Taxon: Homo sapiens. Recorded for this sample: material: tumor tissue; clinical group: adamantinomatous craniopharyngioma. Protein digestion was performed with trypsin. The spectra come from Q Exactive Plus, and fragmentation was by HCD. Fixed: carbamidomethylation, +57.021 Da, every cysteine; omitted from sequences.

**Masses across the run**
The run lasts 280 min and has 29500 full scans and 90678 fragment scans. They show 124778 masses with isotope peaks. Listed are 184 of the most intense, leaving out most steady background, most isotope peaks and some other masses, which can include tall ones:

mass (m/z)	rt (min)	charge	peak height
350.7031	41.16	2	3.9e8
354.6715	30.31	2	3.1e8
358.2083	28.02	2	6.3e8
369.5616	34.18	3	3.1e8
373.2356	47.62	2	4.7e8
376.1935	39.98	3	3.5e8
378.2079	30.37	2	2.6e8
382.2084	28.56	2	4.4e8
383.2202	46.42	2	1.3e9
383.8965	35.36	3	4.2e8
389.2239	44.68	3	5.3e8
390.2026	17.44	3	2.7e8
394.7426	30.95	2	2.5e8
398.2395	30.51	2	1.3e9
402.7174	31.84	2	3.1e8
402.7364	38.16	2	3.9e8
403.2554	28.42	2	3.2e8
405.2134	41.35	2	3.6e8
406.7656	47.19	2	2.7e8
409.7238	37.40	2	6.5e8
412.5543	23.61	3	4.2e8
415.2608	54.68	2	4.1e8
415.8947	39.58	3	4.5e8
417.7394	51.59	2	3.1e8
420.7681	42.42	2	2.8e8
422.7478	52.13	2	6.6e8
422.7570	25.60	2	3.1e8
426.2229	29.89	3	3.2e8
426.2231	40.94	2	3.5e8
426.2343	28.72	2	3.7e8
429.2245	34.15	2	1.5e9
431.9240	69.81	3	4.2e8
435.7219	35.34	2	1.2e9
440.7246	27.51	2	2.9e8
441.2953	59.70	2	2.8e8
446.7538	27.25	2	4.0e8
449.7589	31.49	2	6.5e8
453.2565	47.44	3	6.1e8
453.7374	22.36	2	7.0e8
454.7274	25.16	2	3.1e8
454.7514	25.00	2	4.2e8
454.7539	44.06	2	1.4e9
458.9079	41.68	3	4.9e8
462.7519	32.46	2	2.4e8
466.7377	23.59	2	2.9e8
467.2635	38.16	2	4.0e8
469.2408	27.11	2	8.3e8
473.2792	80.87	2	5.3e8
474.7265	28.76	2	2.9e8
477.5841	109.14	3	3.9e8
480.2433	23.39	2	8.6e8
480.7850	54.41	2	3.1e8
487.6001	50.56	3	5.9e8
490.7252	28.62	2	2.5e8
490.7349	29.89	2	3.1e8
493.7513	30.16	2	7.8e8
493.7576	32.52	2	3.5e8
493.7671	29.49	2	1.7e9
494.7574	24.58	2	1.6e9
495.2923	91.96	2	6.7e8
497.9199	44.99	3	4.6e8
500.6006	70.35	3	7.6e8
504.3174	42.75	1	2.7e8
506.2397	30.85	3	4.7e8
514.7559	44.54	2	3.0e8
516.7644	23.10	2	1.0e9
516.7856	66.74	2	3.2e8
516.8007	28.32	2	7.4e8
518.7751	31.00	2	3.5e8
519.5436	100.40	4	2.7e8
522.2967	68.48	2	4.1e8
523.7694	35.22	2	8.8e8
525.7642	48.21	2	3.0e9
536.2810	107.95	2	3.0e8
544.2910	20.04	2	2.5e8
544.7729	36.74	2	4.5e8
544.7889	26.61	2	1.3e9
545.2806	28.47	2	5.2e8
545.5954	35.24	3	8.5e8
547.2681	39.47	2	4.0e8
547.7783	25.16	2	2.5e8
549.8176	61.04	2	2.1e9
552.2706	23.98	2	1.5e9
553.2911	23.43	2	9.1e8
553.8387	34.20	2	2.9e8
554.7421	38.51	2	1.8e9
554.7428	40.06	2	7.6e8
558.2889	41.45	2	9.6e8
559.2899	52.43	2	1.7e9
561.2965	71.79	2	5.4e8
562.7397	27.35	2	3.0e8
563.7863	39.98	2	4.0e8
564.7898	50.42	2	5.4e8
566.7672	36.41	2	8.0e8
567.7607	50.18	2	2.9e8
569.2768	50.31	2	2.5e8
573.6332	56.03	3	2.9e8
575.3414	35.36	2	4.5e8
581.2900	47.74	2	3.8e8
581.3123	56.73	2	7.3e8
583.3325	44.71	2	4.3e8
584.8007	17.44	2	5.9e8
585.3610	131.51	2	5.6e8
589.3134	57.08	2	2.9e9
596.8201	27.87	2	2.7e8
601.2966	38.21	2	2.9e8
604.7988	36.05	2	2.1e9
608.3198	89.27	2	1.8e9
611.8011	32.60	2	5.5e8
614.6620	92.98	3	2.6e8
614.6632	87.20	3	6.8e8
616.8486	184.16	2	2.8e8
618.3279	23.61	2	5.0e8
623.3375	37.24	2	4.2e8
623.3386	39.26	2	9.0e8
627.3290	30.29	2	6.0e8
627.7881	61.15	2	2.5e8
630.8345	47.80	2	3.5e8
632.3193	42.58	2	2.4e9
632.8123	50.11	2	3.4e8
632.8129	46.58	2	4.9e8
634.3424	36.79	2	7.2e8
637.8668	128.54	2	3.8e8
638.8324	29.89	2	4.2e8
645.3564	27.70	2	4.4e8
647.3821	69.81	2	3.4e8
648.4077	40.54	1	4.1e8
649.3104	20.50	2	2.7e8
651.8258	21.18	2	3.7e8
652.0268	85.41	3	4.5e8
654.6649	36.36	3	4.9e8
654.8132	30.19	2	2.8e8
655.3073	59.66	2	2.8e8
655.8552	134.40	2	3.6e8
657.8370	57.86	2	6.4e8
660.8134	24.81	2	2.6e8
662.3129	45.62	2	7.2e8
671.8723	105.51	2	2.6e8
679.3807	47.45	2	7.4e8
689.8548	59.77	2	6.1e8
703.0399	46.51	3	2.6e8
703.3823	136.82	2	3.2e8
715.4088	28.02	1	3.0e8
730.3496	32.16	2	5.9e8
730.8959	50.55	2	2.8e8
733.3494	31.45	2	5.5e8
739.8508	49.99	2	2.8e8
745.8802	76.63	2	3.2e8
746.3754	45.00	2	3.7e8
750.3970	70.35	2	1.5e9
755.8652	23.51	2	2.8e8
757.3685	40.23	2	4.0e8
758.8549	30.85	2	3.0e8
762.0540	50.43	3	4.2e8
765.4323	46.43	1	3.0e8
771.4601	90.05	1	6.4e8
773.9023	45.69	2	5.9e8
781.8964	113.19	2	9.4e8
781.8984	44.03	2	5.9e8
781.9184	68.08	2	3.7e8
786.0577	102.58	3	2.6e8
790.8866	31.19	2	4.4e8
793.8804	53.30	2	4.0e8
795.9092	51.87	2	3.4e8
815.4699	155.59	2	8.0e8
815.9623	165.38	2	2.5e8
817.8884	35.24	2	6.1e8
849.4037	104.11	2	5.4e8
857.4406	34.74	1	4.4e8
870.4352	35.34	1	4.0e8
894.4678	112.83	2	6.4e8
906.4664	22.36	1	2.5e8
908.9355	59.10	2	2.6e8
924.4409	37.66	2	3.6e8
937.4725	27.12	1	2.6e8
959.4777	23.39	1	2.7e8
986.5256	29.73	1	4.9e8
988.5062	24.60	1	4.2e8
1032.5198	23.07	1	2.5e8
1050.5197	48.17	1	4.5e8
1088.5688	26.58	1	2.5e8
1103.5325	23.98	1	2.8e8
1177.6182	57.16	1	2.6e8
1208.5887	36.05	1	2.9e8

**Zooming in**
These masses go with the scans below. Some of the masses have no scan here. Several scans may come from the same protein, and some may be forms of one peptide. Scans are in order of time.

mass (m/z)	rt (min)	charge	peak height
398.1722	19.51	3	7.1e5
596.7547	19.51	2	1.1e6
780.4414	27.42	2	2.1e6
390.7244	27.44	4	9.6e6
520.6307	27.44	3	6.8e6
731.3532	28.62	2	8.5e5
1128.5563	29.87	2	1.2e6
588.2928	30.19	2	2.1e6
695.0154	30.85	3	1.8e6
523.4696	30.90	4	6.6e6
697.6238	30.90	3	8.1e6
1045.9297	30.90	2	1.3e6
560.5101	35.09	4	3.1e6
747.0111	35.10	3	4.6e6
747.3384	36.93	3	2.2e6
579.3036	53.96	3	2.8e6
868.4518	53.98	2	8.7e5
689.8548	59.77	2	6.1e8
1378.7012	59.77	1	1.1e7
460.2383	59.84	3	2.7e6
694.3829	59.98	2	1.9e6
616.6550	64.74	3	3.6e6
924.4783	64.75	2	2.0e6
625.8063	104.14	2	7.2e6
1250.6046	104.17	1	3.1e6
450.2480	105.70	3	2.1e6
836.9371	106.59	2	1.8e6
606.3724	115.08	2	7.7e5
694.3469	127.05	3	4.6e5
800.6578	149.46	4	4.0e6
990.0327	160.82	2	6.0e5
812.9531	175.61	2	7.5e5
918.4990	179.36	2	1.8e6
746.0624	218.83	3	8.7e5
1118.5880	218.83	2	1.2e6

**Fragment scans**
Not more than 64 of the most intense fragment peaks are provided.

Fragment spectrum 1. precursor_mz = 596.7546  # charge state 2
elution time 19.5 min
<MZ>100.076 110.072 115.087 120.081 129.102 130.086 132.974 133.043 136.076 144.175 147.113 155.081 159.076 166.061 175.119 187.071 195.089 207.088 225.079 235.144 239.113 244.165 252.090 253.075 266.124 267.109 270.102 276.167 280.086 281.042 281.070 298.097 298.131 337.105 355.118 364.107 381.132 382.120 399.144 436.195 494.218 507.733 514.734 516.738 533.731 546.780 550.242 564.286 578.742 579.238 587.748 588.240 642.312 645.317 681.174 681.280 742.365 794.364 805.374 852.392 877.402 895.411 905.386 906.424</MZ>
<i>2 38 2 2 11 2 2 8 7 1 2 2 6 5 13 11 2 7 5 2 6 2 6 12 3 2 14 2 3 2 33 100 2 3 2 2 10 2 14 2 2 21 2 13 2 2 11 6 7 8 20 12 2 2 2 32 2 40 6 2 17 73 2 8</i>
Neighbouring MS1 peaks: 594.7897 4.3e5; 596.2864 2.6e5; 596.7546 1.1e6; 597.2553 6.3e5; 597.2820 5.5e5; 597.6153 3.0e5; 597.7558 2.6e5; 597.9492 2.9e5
Fragment assignments: imm H 110.072 | a1 133.043 | y1 175.119 | HT internal 239.113 | y4-NH3(2+) 267.109 | a2 270.102 | y2 276.167 | b2-H2O 280.086 | b2 298.097 | b3-H2O 381.132 | b3 399.144 | y3 436.195 | b4-H2O 494.218 | y8-H2O(2+) 507.733 | y8(2+) 516.738 | y4 550.242 | prec-H2O(2+) 587.748 | prec-NH3(2+) 588.240 | y5 681.280 | y6 794.364 | y7-H2O 877.402 | y7 895.411
Candidates, best first:
- CHTIMNCTR	99%
From: Succinate dehydrogenase [ubiquinone] iron-sulfur subunit, mitochondrial (SDHB, P21912)

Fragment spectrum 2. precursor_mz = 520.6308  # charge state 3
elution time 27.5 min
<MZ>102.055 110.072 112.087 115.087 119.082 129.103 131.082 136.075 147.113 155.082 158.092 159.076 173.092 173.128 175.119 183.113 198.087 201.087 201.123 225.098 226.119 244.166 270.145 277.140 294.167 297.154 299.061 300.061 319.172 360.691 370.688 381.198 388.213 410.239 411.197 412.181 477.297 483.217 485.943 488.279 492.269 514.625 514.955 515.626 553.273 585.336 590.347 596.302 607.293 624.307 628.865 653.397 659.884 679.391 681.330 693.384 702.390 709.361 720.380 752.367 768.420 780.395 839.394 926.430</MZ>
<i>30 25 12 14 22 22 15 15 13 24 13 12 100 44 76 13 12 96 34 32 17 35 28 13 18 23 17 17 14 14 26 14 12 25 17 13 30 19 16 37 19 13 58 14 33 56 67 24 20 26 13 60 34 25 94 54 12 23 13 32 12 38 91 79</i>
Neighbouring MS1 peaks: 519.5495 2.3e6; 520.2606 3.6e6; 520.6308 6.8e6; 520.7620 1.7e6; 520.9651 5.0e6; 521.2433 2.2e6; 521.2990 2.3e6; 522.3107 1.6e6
Fragment assignments: imm E 102.055 | imm H 110.072 | imm R-NH3 112.087 | y1-NH3 158.092 | y1 175.119 | b2 225.098 | b6(2+) 360.691 | b3 381.198 | y8(2+) 477.297 | y4 488.279 | prec-H2O(3+) 514.625 | prec-NH3(3+) 514.955 | y5 585.336 | y10(2+) 590.347 | b5 607.293 | b11(2+) 628.865 | y11-NH3(2+) 659.884 | b12(2+) 693.384 | b6 720.380
Candidates, best first:
- SHRPELVRPALER	99%
From: Aldo-keto reductase family 1 member C1 (AKR1C1, Q04828) (or a close relative)

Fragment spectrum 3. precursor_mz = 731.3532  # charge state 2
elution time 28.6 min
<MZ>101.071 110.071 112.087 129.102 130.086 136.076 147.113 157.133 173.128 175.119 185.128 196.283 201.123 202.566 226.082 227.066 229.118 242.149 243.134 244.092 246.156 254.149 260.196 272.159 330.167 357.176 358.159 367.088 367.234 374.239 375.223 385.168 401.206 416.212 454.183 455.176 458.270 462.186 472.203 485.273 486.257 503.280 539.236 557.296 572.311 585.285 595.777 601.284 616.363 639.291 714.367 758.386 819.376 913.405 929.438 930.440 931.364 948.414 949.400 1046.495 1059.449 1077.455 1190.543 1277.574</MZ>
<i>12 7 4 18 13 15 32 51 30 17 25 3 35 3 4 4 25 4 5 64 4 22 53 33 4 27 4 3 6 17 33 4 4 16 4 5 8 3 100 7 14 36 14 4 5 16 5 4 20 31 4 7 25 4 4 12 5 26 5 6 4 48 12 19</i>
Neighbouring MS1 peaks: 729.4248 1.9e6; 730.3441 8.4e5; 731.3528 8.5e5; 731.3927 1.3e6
Fragment assignments: imm R-NH3 112.087 | y1-H2O 129.102 | y1-NH3 130.086 | y1 147.113 | a2 157.133 | b2 185.128 | b3-H2O 254.149 | b3 272.159 | SIE internal 330.167 | y6-NH3(2+) 358.159 | b4-H2O 367.234 | y4 416.212 | y9(2+) 539.236 | y5 572.311 | y10(2+) 595.777 | y11(2+) 639.291 | y7 819.376 | y8 948.414 | b9 1046.495 | y9-H2O 1059.449 | y9 1077.455 | y10 1190.543 | y11 1277.574
Candidates, best first:
- ALSIEESCRPGDK	99%
From: Succinate dehydrogenase [ubiquinone] flavoprotein subunit, mitochondrial (SDHA, P31040)

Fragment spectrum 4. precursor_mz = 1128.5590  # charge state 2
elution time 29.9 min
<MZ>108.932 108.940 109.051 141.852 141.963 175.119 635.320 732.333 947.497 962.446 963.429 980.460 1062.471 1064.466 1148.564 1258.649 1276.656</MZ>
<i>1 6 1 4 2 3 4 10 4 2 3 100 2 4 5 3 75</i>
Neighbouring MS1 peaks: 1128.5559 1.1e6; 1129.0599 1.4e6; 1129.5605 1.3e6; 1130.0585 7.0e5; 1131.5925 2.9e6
Fragment assignments: nothing assigned
Candidates, best first: no peptide assigned

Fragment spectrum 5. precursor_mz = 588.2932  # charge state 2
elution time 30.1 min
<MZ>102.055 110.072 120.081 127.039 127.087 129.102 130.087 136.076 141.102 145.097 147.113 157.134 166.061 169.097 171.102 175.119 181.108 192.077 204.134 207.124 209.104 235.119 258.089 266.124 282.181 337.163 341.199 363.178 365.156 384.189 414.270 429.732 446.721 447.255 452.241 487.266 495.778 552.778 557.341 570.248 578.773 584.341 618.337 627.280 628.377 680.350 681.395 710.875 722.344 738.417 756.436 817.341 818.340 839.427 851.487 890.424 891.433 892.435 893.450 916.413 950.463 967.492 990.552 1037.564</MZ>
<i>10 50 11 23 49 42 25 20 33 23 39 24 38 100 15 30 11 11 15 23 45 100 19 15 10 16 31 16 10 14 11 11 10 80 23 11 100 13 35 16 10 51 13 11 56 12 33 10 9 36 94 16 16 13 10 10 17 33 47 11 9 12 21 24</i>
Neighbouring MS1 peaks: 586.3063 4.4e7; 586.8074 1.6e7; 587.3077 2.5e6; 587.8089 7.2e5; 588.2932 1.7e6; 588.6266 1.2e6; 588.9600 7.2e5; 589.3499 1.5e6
Fragment assignments: imm E 102.055 | imm H 110.072 | y1-H2O 129.102 | y1-NH3 130.087 | imm Y 136.076 | y1 147.113 | a2 181.108 | b2 209.104 | b3 337.163 | y9(2+) 552.778 | y5 627.280 | b6 680.350 | y7 839.427 | y8-NH3 950.463 | y8 967.492
Candidates, best first:
- AHQLVMEGYK	90%
From: Serine/threonine-protein phosphatase 4 catalytic subunit (PPP4C, P60510)

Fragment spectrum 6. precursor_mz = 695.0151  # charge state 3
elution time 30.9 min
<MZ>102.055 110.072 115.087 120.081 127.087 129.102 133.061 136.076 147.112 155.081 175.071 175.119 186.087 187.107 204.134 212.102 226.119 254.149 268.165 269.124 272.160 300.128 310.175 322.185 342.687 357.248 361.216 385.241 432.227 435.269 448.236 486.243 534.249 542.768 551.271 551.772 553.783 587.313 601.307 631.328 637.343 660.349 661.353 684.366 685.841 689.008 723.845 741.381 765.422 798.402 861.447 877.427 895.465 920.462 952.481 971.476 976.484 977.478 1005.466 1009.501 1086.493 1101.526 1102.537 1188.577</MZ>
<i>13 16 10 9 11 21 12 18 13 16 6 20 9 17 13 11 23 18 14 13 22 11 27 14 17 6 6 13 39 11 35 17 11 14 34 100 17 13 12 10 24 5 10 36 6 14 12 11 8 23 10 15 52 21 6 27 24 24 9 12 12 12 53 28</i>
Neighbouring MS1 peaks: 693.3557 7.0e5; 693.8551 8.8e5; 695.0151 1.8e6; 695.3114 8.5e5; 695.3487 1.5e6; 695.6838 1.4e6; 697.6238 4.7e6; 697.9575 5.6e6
Fragment assignments: imm E 102.055 | y1 175.119 | GPG internal 212.102 | GPGG internal 269.124 | y6(2+) 342.687 | y3 361.216 | y9(2+) 448.236 | y12(2+) 553.783 | y5 587.313 | b6 637.343 | y6 684.366 | prec-H2O(3+) 689.008 | y16(2+) 723.845 | y7 741.381 | y8 798.402 | y9 895.465 | b9 920.462 | y10 952.481 | b10 977.478 | y11 1009.501 | b13 1188.577
Candidates, best first:
- SPARPQPGEGPGGPGGPPEVSR	99%
From: Pleckstrin homology domain-containing family A member 4 (PLEKHA4, Q9H4M7)

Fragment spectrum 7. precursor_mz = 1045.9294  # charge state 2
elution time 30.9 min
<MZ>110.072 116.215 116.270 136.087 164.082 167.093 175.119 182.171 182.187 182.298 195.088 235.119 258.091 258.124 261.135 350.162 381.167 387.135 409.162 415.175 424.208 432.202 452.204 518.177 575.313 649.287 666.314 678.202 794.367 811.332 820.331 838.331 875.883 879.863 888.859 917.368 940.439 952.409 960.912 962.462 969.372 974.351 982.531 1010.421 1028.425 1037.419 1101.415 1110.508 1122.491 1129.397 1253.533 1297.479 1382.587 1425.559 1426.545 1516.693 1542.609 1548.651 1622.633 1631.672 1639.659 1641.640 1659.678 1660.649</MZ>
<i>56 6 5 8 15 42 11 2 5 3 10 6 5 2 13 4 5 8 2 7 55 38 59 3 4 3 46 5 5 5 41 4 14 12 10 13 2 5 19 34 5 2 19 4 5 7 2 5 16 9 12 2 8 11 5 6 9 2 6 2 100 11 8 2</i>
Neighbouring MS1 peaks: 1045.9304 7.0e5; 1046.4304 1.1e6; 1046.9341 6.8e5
Fragment assignments: imm H 110.072 | GH-CO internal 167.093 | y1 175.119 | GH internal 195.088 | HP internal 235.119 | PC internal 258.091 | b2 258.124 | WGH internal 381.167 | PCE internal 387.135 | y3-NH3 415.175 | a4 424.208 | y3 432.202 | b4 452.204 | PCEM internal 518.177 | y5-NH3 649.287 | y5 666.314 | PCEMC internal 678.202 | y6 794.367 | y13-H2O(2+) 811.332 | y13(2+) 820.331 | b7 838.331 | y14-H2O(2+) 879.863 | y14(2+) 888.859 | y15(2+) 917.368 | y8 962.462 | b8 969.372 | y16(2+) 1010.421 | prec-NH3(2+) 1037.419 | y9 1122.491 | b9 1129.397 | y10 1253.533 | b11 1297.479 | y11 1382.587 | b12 1425.559 | y12 1542.609 | y13-NH3 1622.633 | a14 1631.672 | y13 1639.659 | b14-H2O 1641.640 | b14 1659.678
Candidates, best first:
- AWGHPCEMCPAQPHPCR	99%
From: Fibrillin-1 (FBN1, P35555)

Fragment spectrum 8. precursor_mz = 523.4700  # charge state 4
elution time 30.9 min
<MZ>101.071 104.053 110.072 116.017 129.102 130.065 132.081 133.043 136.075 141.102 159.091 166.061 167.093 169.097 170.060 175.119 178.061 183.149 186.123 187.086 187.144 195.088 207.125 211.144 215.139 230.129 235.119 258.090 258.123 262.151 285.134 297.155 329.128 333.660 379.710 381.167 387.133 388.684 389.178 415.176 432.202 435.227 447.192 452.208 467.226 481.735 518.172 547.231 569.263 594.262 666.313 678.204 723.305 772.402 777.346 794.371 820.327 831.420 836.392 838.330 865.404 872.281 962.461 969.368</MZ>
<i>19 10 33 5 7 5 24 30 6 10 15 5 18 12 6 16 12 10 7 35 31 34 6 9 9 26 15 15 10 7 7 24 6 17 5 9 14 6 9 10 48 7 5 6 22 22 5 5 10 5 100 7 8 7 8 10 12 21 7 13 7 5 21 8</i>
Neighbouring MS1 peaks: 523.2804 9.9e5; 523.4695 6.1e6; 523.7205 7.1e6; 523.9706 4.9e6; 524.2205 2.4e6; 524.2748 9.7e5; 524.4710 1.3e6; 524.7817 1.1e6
The same neutral mass as scan 7, at another charge and at about the same time. Shared peaks include scan 7's b7, b8, y1, y3, y5, y6, y8 and y13(2+).
Fragment assignments: imm Q 101.071 | imm M 104.053 | imm H 110.072 | imm C(cam) 133.043 | PA-CO internal 141.102 | imm W 159.091 | GH-CO internal 167.093 | PA internal 169.097 | y1 175.119 | GH internal 195.088 | HP-CO internal 207.125 | a2 230.129 | HP internal 235.119 | PC internal 258.090 | b2 258.123 | y4(2+) 285.134 | PAQ internal 297.155 | CPA internal 329.128 | y5(2+) 333.660 | WGH internal 381.167 | PCE internal 387.133 | y6-NH3(2+) 389.178 | y3-NH3 415.176 | y3 432.202 | b4 452.208 | y8(2+) 481.735 | PCEM internal 518.172 | y4 569.263 | y5 666.313 | PCEMC internal 678.204 | y6-NH3 777.346 | y6 794.371 | y13(2+) 820.327 | b7 838.330 | y7 865.404 | y8 962.461 | b8 969.368
Candidates, best first:
- AWGHPCEMCPAQPHPCR	99%
From: Fibrillin-1 (FBN1, P35555)

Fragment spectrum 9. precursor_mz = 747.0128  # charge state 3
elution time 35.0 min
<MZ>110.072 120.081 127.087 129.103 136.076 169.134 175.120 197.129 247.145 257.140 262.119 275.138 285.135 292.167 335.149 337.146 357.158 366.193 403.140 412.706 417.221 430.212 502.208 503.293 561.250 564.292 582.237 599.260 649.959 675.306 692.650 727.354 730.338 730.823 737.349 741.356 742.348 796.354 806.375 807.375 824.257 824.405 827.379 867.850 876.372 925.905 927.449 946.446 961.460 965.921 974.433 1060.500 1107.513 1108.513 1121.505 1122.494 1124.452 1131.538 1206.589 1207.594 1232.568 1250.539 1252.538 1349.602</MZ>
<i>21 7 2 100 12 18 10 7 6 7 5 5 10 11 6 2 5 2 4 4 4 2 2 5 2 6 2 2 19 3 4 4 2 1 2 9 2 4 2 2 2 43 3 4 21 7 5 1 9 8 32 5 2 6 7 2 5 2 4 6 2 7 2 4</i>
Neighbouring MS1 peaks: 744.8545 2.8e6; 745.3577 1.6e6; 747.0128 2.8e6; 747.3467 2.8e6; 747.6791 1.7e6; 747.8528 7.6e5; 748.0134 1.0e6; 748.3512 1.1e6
Fragment assignments: imm H 110.072 | imm F 120.081 | imm Y 136.076 | PV-CO internal 169.134 | y1 175.120 | PV internal 197.129 | FN internal 262.119 | b2-NH3 275.138 | b2 292.167 | PVC internal 357.158 | CNQ internal 403.140 | y6(2+) 412.706 | y3 417.221 | VCNQ internal 502.208 | y8(2+) 561.250 | y4 564.292 | PVCNQ internal 599.260 | y15(3+) 649.959 | y10(2+) 675.306 | y5 727.354 | y11-H2O(2+) 730.338 | y11-NH3(2+) 730.823 | y12(2+) 796.354 | y6-NH3 807.375 | y6 824.405 | y13-NH3(2+) 867.850 | y13(2+) 876.372 | y14(2+) 925.905 | y7 961.460 | y15-NH3(2+) 965.921 | y15(2+) 974.433 | y8 1121.505 | y9 1250.539 | y10 1349.602
Candidates, best first:
- YKPVCNQVECHPYFNQR	99%
From: Aldo-keto reductase family 1 member C1 (AKR1C1, Q04828) (or a close relative)

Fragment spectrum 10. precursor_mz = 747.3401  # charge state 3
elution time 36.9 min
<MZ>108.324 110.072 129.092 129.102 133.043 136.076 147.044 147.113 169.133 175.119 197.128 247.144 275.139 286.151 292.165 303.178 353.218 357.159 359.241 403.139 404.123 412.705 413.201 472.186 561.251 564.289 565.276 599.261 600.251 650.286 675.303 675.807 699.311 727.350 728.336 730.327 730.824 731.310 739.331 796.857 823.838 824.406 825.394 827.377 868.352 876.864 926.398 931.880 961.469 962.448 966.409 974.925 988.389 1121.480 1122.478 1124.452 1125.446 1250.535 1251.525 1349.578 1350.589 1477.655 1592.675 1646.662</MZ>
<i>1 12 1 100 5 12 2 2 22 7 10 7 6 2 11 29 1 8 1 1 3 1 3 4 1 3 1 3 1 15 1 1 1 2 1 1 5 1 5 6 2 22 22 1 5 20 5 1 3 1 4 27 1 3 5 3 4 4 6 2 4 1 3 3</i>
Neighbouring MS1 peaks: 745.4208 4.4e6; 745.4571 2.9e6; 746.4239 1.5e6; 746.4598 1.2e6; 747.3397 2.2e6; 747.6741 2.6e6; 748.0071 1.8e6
Against scan 9, this peptide measures about 0.98 Da heavier. Shared peaks include scan 9's y5, y6, y6(2+), y7, y8, y8(2+), y9 and y10(2+). Moved by the same mass, divided by the ion's charge: that scan's y12(2+) to 796.857, y13(2+) to 876.864, y14(2+) to 926.398, y15(2+) to 974.925, y15(3+) to 650.286.
Fragment assignments: imm H 110.072 | imm C(cam) 133.043 | imm Y 136.076 | PV-CO internal 169.133 | y1 175.119 | PV internal 197.128 | b2-NH3 275.139 | y2-NH3 286.151 | b2 292.165 | y2 303.178 | PVC internal 357.159 | CN[Deamidated]Q internal 404.123 | y6(2+) 412.705 | PVCN[Deamidated] internal 472.186 | y8(2+) 561.251 | y4 564.289 | y15(3+) 650.286 | y10(2+) 675.303 | y10(2+) 13C 675.807 | PVCN[Deamidated]QV internal 699.311 | y5 727.350 | y11-H2O(2+) 730.327 | y11-NH3(2+) 730.824 | y11(2+) 739.331 | y12(2+) 796.857 | y6 824.406 | y13-NH3(2+) 868.352 | y13(2+) 876.864 | y14(2+) 926.398 | y7 961.469 | y15-NH3(2+) 966.409 | y15(2+) 974.925 | y8 1121.480 | y9 1250.535 | y11 1477.655 | y12 1592.675
Candidates, best first:
- YKPVCN[Deamidated]QVECHPYFNQR	80%
- YKPVCNQVECHPYFN[Deamidated]QR	20%
From: Aldo-keto reductase family 1 member C1 (AKR1C1, Q04828) (or a close relative)

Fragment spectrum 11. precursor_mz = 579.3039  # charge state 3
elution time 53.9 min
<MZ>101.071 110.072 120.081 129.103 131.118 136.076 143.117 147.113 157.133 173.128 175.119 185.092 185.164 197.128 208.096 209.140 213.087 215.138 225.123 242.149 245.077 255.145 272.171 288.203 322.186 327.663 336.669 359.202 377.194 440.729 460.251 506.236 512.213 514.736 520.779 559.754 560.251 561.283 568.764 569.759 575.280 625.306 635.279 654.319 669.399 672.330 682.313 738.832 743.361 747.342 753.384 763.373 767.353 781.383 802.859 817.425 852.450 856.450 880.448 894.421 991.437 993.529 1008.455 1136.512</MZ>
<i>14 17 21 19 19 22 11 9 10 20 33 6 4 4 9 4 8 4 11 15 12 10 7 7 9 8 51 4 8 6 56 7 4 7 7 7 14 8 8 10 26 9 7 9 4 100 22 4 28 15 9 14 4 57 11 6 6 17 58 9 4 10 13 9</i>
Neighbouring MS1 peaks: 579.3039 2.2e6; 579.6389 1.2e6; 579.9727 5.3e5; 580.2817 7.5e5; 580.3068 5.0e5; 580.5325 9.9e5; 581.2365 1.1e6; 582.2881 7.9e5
Fragment assignments: imm H 110.072 | y1 175.119 | SP internal 185.092 | PD internal 213.087 | y2-NH3 255.145 | y2 272.171 | y6-H2O(2+) 327.663 | y6(2+) 336.669 | y3 359.202 | b9(2+) 440.729 | y4 460.251 | b5 512.213 | y5 575.280 | y6-H2O 654.319 | y6 672.330 | b7 682.313 | y7 743.361 | a8 753.384 | b8-H2O 763.373 | b8 781.383 | a9 852.450 | y8 856.450 | b9 880.448 | b10 993.529
Candidates, best first:
- SASEHGLVVIAPDTSPR	99%
From: S-formylglutathione hydrolase (ESD, P10768)

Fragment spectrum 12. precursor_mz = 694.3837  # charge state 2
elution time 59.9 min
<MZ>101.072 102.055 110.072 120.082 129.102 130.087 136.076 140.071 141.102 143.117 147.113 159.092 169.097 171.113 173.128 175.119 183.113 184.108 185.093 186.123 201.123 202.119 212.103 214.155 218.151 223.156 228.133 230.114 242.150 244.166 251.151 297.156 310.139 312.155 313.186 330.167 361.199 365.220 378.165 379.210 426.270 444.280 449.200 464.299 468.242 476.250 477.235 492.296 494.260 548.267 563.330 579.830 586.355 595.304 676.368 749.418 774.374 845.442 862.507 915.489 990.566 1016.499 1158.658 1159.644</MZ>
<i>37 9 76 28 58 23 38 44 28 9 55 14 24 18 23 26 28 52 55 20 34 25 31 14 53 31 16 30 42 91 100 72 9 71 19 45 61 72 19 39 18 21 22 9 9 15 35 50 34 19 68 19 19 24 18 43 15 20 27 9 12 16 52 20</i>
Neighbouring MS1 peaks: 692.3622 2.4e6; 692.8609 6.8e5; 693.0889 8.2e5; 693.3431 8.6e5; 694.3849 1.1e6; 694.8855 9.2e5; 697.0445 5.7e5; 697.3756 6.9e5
Fragment assignments: a1 101.072 | y1-H2O 129.102 | y1-NH3 130.087 | imm Y 136.076 | y1 147.113 | a2 202.119 | b2-H2O 212.103 | b2 230.114 | y2 244.166 | PAQ internal 297.156 | b3-NH3 310.139 | AQL internal 313.186 | AQLY internal 476.250 | y10(2+) 579.830 | y5 586.355 | y6 749.418 | y7 862.507 | y8 990.566 | y10 1158.658
Candidates, best first:
- QTPAQLYTLQPK	99%
From: Bifunctional purine biosynthesis protein ATIC (ATIC, P31939)

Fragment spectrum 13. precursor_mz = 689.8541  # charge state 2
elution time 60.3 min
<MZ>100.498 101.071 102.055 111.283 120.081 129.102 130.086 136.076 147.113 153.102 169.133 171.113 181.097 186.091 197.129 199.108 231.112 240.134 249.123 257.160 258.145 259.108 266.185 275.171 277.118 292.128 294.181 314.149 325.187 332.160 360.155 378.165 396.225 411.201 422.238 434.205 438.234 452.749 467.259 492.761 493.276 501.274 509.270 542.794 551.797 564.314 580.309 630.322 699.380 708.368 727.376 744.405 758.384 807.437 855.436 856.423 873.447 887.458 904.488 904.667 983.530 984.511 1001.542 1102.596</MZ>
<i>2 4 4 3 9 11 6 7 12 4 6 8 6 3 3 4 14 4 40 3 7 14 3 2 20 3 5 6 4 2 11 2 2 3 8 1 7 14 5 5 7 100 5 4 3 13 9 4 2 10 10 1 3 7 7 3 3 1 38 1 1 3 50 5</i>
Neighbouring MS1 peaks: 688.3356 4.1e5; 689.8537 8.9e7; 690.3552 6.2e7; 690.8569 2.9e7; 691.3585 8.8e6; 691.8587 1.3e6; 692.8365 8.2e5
Fragment assignments: imm Q 101.071 | a1 102.055 | imm F 120.081 | y1-H2O 129.102 | y1-NH3 130.086 | imm Y 136.076 | y1 147.113 | PV-CO internal 169.133 | TP-CO internal 171.113 | TP-H2O internal 181.097 | PV internal 197.129 | TP internal 199.108 | a2 249.123 | y2-H2O 257.160 | y2-NH3 258.145 | b2-H2O 259.108 | y2 275.171 | b2 277.118 | YQ internal 292.128 | PPV internal 294.181 | PVQ internal 325.187 | b3-H2O 360.155 | b3 378.165 | PVQA internal 396.225 | PPVQ internal 422.238 | QAAY internal 434.205 | y3 438.234 | y8(2+) 452.749 | PVQAA internal 467.259 | y9-NH3(2+) 492.761 | PPVQA internal 493.276 | y9(2+) 501.274 | y4 509.270 | y10-H2O(2+) 542.794 | y10(2+) 551.797 | PPVQAA internal 564.314 | y5 580.309 | PVQAAY internal 630.322 | y6 708.368 | y7 807.437 | y8-NH3 887.458 | y8 904.488 | y9-NH3 984.511 | y9 1001.542 | y10 1102.596
Candidates, best first:
- EFTPPVQAAYQK	99%
From: Hemoglobin subunit beta (HBB, P68871) (or a close relative)

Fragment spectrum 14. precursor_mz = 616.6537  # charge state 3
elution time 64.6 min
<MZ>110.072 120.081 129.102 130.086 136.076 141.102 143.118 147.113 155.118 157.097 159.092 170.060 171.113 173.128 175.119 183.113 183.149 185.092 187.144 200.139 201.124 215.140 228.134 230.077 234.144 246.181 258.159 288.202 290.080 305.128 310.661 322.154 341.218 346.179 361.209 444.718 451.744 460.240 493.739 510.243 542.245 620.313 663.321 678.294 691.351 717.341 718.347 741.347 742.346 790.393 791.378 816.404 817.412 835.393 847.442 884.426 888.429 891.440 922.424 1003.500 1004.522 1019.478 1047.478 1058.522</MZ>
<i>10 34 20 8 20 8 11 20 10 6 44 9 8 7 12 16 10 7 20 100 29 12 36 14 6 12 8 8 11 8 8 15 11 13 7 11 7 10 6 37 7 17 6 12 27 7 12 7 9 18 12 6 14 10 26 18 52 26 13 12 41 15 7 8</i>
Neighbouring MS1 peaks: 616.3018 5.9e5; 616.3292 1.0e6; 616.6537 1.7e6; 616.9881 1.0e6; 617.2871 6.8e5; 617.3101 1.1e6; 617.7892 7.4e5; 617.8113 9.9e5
Fragment assignments: imm H 110.072 | y1-H2O 129.102 | y1-NH3 130.086 | y1 147.113 | y2-H2O 200.139 | y2-NH3 201.124 | AVG internal 228.134 | b7(2+) 310.661 | AVGI internal 341.218 | b8(2+) 346.179 | y8(2+) 444.718 | PLSED internal 542.245 | b7 620.313 | y6 678.294 | b8 691.351 | y7 791.378 | b10 847.442 | y8 888.429
Candidates, best first:
- HVSPAGAAVGIPLSEDEAK	90%
From: Bifunctional purine biosynthesis protein ATIC (ATIC, P31939)

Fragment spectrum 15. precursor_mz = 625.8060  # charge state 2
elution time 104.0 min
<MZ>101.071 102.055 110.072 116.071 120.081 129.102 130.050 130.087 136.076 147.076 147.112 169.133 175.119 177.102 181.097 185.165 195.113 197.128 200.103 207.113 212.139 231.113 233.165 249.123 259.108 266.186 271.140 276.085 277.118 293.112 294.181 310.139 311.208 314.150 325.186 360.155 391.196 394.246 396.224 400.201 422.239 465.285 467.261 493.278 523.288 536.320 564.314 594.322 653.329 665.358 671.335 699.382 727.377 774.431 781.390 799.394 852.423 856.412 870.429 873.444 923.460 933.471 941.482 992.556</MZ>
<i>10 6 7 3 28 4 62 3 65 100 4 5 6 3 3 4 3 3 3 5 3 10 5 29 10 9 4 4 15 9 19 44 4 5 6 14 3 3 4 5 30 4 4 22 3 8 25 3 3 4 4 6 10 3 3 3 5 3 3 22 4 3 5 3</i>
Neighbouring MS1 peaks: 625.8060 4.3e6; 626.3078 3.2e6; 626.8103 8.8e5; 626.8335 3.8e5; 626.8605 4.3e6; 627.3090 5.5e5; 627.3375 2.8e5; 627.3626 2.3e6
Relative to scan 13, this peptide measures about 128.10 Da lighter. The peaks in common include that scan's b2. Moved by the same mass: scan 13's y2 to 147.076 (y1 here), y3 to 310.139 (y2 here), y9 to 873.444 (y8 here).
Fragment assignments: imm Q 101.071 | a1 102.055 | imm F 120.081 | y1-NH3 130.050 | imm Y 136.076 | y1 147.076 | PV-CO internal 169.133 | PP internal 195.113 | PV internal 197.128 | QA internal 200.103 | a2 249.123 | b2-H2O 259.108 | QAA internal 271.140 | b2 277.118 | y2-NH3 293.112 | PPV internal 294.181 | y2 310.139 | PVQ internal 325.186 | b3-H2O 360.155 | PVQA internal 396.224 | PPVQ internal 422.239 | PVQAA internal 467.261 | PPVQA internal 493.278 | PPVQAA internal 564.314 | b6-H2O 653.329 | b6 671.335 | b7-H2O 781.390 | b7 799.394 | b8-H2O 852.423 | y8-NH3 856.412 | b8 870.429 | y8 873.444 | b9-H2O 923.460 | b9 941.482
Candidates, best first:
- EFTPPVQAAYQ	99%
From: Hemoglobin subunit beta (HBB, P68871) (or a close relative)

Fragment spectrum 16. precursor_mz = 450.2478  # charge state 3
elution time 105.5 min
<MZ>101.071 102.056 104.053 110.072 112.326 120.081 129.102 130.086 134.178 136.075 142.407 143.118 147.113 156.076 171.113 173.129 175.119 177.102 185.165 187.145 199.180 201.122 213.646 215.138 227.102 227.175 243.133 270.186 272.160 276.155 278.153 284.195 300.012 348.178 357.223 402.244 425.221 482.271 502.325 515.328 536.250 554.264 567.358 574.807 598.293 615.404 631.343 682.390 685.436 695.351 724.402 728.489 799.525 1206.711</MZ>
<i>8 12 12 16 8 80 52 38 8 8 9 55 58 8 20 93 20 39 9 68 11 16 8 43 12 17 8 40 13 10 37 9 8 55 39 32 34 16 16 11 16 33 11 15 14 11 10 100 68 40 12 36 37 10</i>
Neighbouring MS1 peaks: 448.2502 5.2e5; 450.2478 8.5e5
Fragment assignments: imm E 102.056 | imm M 104.053 | imm H 110.072 | y1-H2O 129.102 | y1-NH3 130.086 | imm Y 136.075 | y1 147.113 | a2 173.129 | b2 201.122 | y2 276.155 | y9(2+) 574.807 | y10(2+) 631.343 | b6 695.351
Candidates, best first:
- SLSYLMKIHEK	65%
From: MAGUK p55 subfamily member 3 (MPP3, Q13368), if the peptide is right

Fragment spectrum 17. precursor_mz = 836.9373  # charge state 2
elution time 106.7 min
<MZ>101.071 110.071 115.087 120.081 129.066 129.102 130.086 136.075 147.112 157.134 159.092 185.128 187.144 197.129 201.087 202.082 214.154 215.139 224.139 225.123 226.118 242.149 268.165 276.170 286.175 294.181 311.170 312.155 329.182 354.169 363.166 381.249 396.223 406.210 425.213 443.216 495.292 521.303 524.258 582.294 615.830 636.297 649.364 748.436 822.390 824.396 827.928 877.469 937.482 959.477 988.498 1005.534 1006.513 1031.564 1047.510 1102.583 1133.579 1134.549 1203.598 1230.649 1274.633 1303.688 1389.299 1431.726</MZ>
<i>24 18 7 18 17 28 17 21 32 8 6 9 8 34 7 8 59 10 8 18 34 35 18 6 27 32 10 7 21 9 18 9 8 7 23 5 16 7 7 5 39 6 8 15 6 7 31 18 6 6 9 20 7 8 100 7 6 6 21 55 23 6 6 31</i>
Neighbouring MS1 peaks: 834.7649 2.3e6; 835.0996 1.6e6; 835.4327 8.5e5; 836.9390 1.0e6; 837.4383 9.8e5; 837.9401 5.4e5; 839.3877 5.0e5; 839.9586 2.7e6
Fragment assignments: a1 101.071 | imm F 120.081 | y1-H2O 129.102 | y1-NH3 130.086 | y1 147.112 | SN internal 202.082 | a2 214.154 | b2-H2O 224.139 | b2-NH3 225.123 | PQ internal 226.118 | b2 242.149 | y2-H2O 276.170 | y2 294.181 | b3-H2O 311.170 | b3-NH3 312.155 | b3 329.182 | b4-H2O 425.213 | b4 443.216 | y4 521.303 | y10(2+) 615.830 | y5 649.364 | y6 748.436 | prec-H2O(2+) 827.928 | y7 877.469 | y8-NH3 988.498 | y8 1005.534 | b9-H2O 1006.513 | y9 1133.579 | b10-H2O 1134.549 | y10 1230.649 | y12 1431.726
Candidates, best first:
- QLSNPQQEVQNIFK	99%
From: AP-2 complex subunit alpha-2 (AP2A2, O94973)

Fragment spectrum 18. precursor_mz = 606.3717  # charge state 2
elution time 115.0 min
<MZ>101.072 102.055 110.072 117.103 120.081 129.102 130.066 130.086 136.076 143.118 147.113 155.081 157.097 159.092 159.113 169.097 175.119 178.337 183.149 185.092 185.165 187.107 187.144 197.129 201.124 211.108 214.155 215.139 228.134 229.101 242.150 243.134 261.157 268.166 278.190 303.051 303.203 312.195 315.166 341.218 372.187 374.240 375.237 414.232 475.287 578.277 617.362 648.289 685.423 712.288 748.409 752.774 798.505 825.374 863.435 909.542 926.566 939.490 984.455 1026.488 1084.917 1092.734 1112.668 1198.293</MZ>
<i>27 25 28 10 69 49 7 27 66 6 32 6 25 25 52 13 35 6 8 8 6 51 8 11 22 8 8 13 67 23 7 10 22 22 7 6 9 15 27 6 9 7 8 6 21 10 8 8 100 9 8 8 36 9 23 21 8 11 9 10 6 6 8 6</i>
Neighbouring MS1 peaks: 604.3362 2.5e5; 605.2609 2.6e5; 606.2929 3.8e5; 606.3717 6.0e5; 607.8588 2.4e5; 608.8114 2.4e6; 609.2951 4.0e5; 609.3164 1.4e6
Fragment assignments: imm Q 101.072 | y1-H2O 129.102 | y1-NH3 130.086 | y1 147.113 | a2 159.113 | b2-H2O 169.097 | b2 187.107 | y2 261.157 | b3-H2O 268.166 | SVQ internal 315.166 | VQL internal 341.218 | y3 374.240 | b4 414.232 | y4 475.287 | y6 685.423 | y7 798.505 | y8-NH3 909.542 | y8 926.566 | y10 1112.668
Candidates, best first:
- VSVQLPITLNK	99%
From: AP-2 complex subunit alpha-2 (AP2A2, O94973)

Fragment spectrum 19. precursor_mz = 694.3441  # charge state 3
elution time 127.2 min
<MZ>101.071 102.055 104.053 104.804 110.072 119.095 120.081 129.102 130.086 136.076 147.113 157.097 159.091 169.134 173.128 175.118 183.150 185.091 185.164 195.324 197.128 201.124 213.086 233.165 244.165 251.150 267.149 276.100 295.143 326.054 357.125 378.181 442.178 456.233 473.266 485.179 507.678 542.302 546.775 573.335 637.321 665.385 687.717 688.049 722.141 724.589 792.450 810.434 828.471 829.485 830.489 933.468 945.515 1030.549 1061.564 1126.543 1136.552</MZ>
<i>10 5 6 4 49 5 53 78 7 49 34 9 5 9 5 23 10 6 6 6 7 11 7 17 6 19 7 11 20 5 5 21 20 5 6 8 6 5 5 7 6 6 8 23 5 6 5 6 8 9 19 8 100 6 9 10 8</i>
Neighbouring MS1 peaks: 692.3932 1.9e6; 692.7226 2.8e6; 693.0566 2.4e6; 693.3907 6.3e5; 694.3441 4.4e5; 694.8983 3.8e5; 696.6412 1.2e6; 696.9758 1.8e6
Fragment assignments: nothing assigned
Candidates, best first: not identified

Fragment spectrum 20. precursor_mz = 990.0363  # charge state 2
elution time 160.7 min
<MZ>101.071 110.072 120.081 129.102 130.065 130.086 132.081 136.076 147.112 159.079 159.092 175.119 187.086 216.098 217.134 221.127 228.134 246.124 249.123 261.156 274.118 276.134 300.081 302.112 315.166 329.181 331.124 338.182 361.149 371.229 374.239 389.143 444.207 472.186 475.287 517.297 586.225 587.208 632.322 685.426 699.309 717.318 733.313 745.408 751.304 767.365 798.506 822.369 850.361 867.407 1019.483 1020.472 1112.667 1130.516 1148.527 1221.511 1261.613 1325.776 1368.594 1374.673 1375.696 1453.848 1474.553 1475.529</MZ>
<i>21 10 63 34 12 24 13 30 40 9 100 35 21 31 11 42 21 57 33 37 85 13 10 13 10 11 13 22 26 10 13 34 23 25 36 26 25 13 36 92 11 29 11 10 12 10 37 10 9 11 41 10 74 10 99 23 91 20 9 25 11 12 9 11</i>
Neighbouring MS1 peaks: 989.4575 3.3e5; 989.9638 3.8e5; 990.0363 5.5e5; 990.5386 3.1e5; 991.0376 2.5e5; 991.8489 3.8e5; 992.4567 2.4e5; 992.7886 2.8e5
Compared with scan 18, the neutral mass is about 767.33 Da heavier. The peaks in common include that scan's y1, y2, y3, y4, y6, y7 and y10.
Fragment assignments: imm Q 101.071 | imm F 120.081 | y1-H2O 129.102 | y1-NH3 130.086 | imm Y 136.076 | y1 147.112 | GGT internal 216.098 | y2 261.156 | SVQ internal 315.166 | TLN internal 329.181 | b4-H2O 361.149 | y3 374.239 | y4 475.287 | y6 685.426 | b7-NH3 751.304 | y7 798.506 | b8 867.407 | y10 1112.667 | y12 1325.776 | b13-NH3 1374.673 | y13 1453.848
Candidates, best first:
- YGGTFQNVSVQLPITLNK	99%
From: AP-2 complex subunit alpha-2 (AP2A2, O94973)
Likely also present: SWDTNLIECNLDQELK (2+, m/z 989.47): b2 274.118 | b3 389.143 | y4 517.297 | y5 632.322 | b6 717.318 | y6 745.408 | y8 1019.483 | y9 1148.527 | y10 1261.613

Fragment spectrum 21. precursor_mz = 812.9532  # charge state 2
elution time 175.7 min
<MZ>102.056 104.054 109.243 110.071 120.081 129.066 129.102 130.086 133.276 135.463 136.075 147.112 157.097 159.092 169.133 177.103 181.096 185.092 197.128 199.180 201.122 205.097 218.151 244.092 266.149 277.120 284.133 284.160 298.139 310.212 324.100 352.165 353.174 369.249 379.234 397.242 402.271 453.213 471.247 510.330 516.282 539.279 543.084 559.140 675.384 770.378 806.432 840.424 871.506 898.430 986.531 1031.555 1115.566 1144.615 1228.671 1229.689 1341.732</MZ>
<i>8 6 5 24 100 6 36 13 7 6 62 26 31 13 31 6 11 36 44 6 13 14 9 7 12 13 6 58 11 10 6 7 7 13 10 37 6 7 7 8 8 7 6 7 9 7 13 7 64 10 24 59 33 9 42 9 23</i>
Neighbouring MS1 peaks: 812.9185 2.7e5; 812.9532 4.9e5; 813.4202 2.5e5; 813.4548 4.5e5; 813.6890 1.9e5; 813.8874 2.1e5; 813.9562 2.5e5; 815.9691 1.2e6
Fragment assignments: imm E 102.056 | y1-H2O 129.102 | y1-NH3 130.086 | y1 147.112 | a2 157.097 | PV-CO internal 169.133 | b2 185.092 | PV internal 197.128 | y2-NH3 201.122 | y2 218.151 | b3-H2O 266.149 | b3 284.160 | PVL internal 310.212 | a4 369.249 | b4-H2O 379.234 | b4 397.242 | y4 402.271 | LLED internal 471.247 | b5 510.330 | y6 675.384 | y8 871.506 | y9 986.531 | y10 1115.566 | y11 1228.671 | y12 1341.732
Candidates, best first:
- SPVLLEDPVLCALAK	99%
From: Aldo-keto reductase family 1 member C1 (AKR1C1, Q04828) (or a close relative)

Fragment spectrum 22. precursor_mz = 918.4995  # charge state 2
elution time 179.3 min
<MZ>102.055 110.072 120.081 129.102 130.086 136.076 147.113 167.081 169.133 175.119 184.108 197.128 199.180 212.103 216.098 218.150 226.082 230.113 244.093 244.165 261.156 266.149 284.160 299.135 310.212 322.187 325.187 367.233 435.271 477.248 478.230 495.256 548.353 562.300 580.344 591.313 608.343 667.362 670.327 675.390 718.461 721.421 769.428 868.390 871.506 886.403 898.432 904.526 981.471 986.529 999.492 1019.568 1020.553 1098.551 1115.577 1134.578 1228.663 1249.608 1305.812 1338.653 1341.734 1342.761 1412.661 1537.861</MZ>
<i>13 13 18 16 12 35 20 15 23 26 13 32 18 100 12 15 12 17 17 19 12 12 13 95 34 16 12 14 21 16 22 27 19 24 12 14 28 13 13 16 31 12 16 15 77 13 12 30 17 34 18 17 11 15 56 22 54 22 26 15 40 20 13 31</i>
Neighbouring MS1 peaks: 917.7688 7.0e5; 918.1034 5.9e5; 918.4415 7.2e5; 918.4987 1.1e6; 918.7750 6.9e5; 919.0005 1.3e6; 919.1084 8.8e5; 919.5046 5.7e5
Against scan 21, this peptide measures about 211.09 Da heavier. The peaks in common include scan 21's y1, y2, y6, y8, y9, y10, y11 and y12. Moved by the same mass: scan 21's b3 to 495.256 (b5 here), b4 to 608.343 (b6 here), b5 to 721.421 (b7 here).
Fragment assignments: imm E 102.055 | y1-H2O 129.102 | y1-NH3 130.086 | y1 147.113 | PV-CO internal 169.133 | a2 184.108 | PV internal 197.128 | b2 212.103 | y2 218.150 | SPV-H2O internal 266.149 | SPV internal 284.160 | b3 299.135 | PVL internal 310.212 | b5-H2O 477.248 | b5-NH3 478.230 | b5 495.256 | y5 562.300 | a6 580.344 | b6-NH3 591.313 | b6 608.343 | PVLLED internal 667.362 | y6 675.390 | b7 721.421 | y14(2+) 769.428 | y8 871.506 | y9 986.529 | y10-NH3 1098.551 | y10 1115.577 | y11 1228.663 | y12 1341.734 | y14 1537.861
Candidates, best first:
- PNSPVLLEDPVLCALAK	98%
From: Aldo-keto reductase family 1 member C1 (AKR1C1, Q04828) (or a close relative)

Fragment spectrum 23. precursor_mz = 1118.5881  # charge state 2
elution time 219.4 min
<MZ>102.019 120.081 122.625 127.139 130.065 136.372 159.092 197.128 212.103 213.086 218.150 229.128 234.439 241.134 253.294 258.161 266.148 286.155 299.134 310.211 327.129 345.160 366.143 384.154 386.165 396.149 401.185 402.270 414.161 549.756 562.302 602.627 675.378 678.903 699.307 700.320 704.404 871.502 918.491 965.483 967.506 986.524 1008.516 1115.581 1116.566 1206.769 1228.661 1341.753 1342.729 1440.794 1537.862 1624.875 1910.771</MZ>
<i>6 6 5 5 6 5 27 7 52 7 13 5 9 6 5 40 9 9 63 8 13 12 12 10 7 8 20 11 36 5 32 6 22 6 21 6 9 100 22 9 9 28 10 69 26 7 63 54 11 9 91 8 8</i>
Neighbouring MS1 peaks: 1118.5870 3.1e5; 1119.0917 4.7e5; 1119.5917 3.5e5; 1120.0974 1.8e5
Against scan 22, this peptide measures about 400.18 Da heavier. The peaks in common include that scan's y5, y6, y8, y9, y10, y11, y12 and y14. Moved by the same mass: scan 22's b3 to 699.307 (b6 here), b6 to 1008.516 (b9 here).
Fragment assignments: imm W 159.092 | PV internal 197.128 | PN internal 212.103 | DP internal 213.086 | y2 218.150 | a2 258.161 | b2 286.155 | PNS internal 299.134 | PVL internal 310.211 | DPN internal 327.129 | LCA internal 345.160 | b3 401.185 | y4 402.270 | DPNS internal 414.161 | y5 562.302 | y6 675.378 | b6 699.307 | y8 871.502 | y17(2+) 918.491 | y18-NH3(2+) 967.506 | y9 986.524 | b9 1008.516 | y10 1115.581 | y11 1228.661 | y12 1341.753 | y13 1440.794 | y14 1537.862 | y15 1624.875
Candidates, best first:
- WVDPNSPVLLEDPVLCALAK	99%
From: Aldo-keto reductase family 1 member C1 (AKR1C1, Q04828) (or a close relative)

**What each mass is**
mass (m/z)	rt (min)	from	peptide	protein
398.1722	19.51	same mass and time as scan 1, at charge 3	CHTIMNCTR	SDHB
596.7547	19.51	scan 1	CHTIMNCTR	SDHB
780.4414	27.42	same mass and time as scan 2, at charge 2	SHRPELVRPALER	AKR1C1 (or a close relative)
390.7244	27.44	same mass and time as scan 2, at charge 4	SHRPELVRPALER	AKR1C1 (or a close relative)
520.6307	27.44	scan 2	SHRPELVRPALER	AKR1C1 (or a close relative)
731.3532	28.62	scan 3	ALSIEESCRPGDK	SDHA
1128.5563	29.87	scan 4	unknown	-
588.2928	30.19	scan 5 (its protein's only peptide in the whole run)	AHQLVMEGYK	PPP4C (rests on one peptide)
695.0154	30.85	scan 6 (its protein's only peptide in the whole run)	SPARPQPGEGPGGPGGPPEVSR	PLEKHA4 (rests on one peptide)
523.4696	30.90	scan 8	AWGHPCEMCPAQPHPCR	FBN1
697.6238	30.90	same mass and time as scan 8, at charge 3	AWGHPCEMCPAQPHPCR	FBN1
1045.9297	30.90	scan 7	AWGHPCEMCPAQPHPCR	FBN1
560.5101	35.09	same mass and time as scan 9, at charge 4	YKPVCNQVECHPYFNQR	AKR1C1 (or a close relative)
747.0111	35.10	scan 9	YKPVCNQVECHPYFNQR	AKR1C1 (or a close relative)
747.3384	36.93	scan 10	YKPVCN[Deamidated]QVECHPYFNQR (site uncertain)	AKR1C1 (or a close relative)
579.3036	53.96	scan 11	SASEHGLVVIAPDTSPR	ESD
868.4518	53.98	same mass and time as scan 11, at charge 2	SASEHGLVVIAPDTSPR	ESD
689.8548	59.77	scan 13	EFTPPVQAAYQK	HBB (or a close relative)
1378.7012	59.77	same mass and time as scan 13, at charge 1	EFTPPVQAAYQK	HBB (or a close relative)
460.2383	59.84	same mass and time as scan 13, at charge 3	EFTPPVQAAYQK	HBB (or a close relative)
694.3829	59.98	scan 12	QTPAQLYTLQPK	ATIC
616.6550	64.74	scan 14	HVSPAGAAVGIPLSEDEAK	ATIC
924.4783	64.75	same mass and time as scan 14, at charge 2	HVSPAGAAVGIPLSEDEAK	ATIC
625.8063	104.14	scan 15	EFTPPVQAAYQ	HBB (or a close relative)
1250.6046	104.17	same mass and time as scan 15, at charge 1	EFTPPVQAAYQ	HBB (or a close relative)
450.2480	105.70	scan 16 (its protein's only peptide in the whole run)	SLSYLMKIHEK (uncertain)	MPP3, if the peptide is right (rests on one peptide)
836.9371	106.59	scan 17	QLSNPQQEVQNIFK	AP2A2
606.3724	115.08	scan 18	VSVQLPITLNK	AP2A2
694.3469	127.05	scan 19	unknown	-
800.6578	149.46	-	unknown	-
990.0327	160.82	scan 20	YGGTFQNVSVQLPITLNK	AP2A2
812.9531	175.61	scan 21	SPVLLEDPVLCALAK	AKR1C1 (or a close relative)
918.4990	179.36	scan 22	PNSPVLLEDPVLCALAK	AKR1C1 (or a close relative)
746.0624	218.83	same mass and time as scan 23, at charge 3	WVDPNSPVLLEDPVLCALAK	AKR1C1 (or a close relative)
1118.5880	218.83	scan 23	WVDPNSPVLLEDPVLCALAK	AKR1C1 (or a close relative)

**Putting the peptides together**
- Scans 2, 9, 10, 21, 22 and 23: 5 peptides of Aldo-keto reductase family 1 member C1 (AKR1C1, Q04828). These scans cover residues 89-101, 184-200 and 227-246 of its 323 residues. Each could also come from a close relative.
- Scans 12 and 14: 2 peptides of Bifunctional purine biosynthesis protein ATIC (ATIC, P31939). These scans cover residues 214-225 and 267-285 of its 592 residues.
- Scans 13 and 15: 2 peptides of Hemoglobin subunit beta (HBB, P68871). These scans cover residues 122-133 of its 147 residues.
- Scans 17, 18 and 20: 3 peptides of AP-2 complex subunit alpha-2 (AP2A2, O94973). These scans cover residues 808-825 and 843-856 of its 939 residues.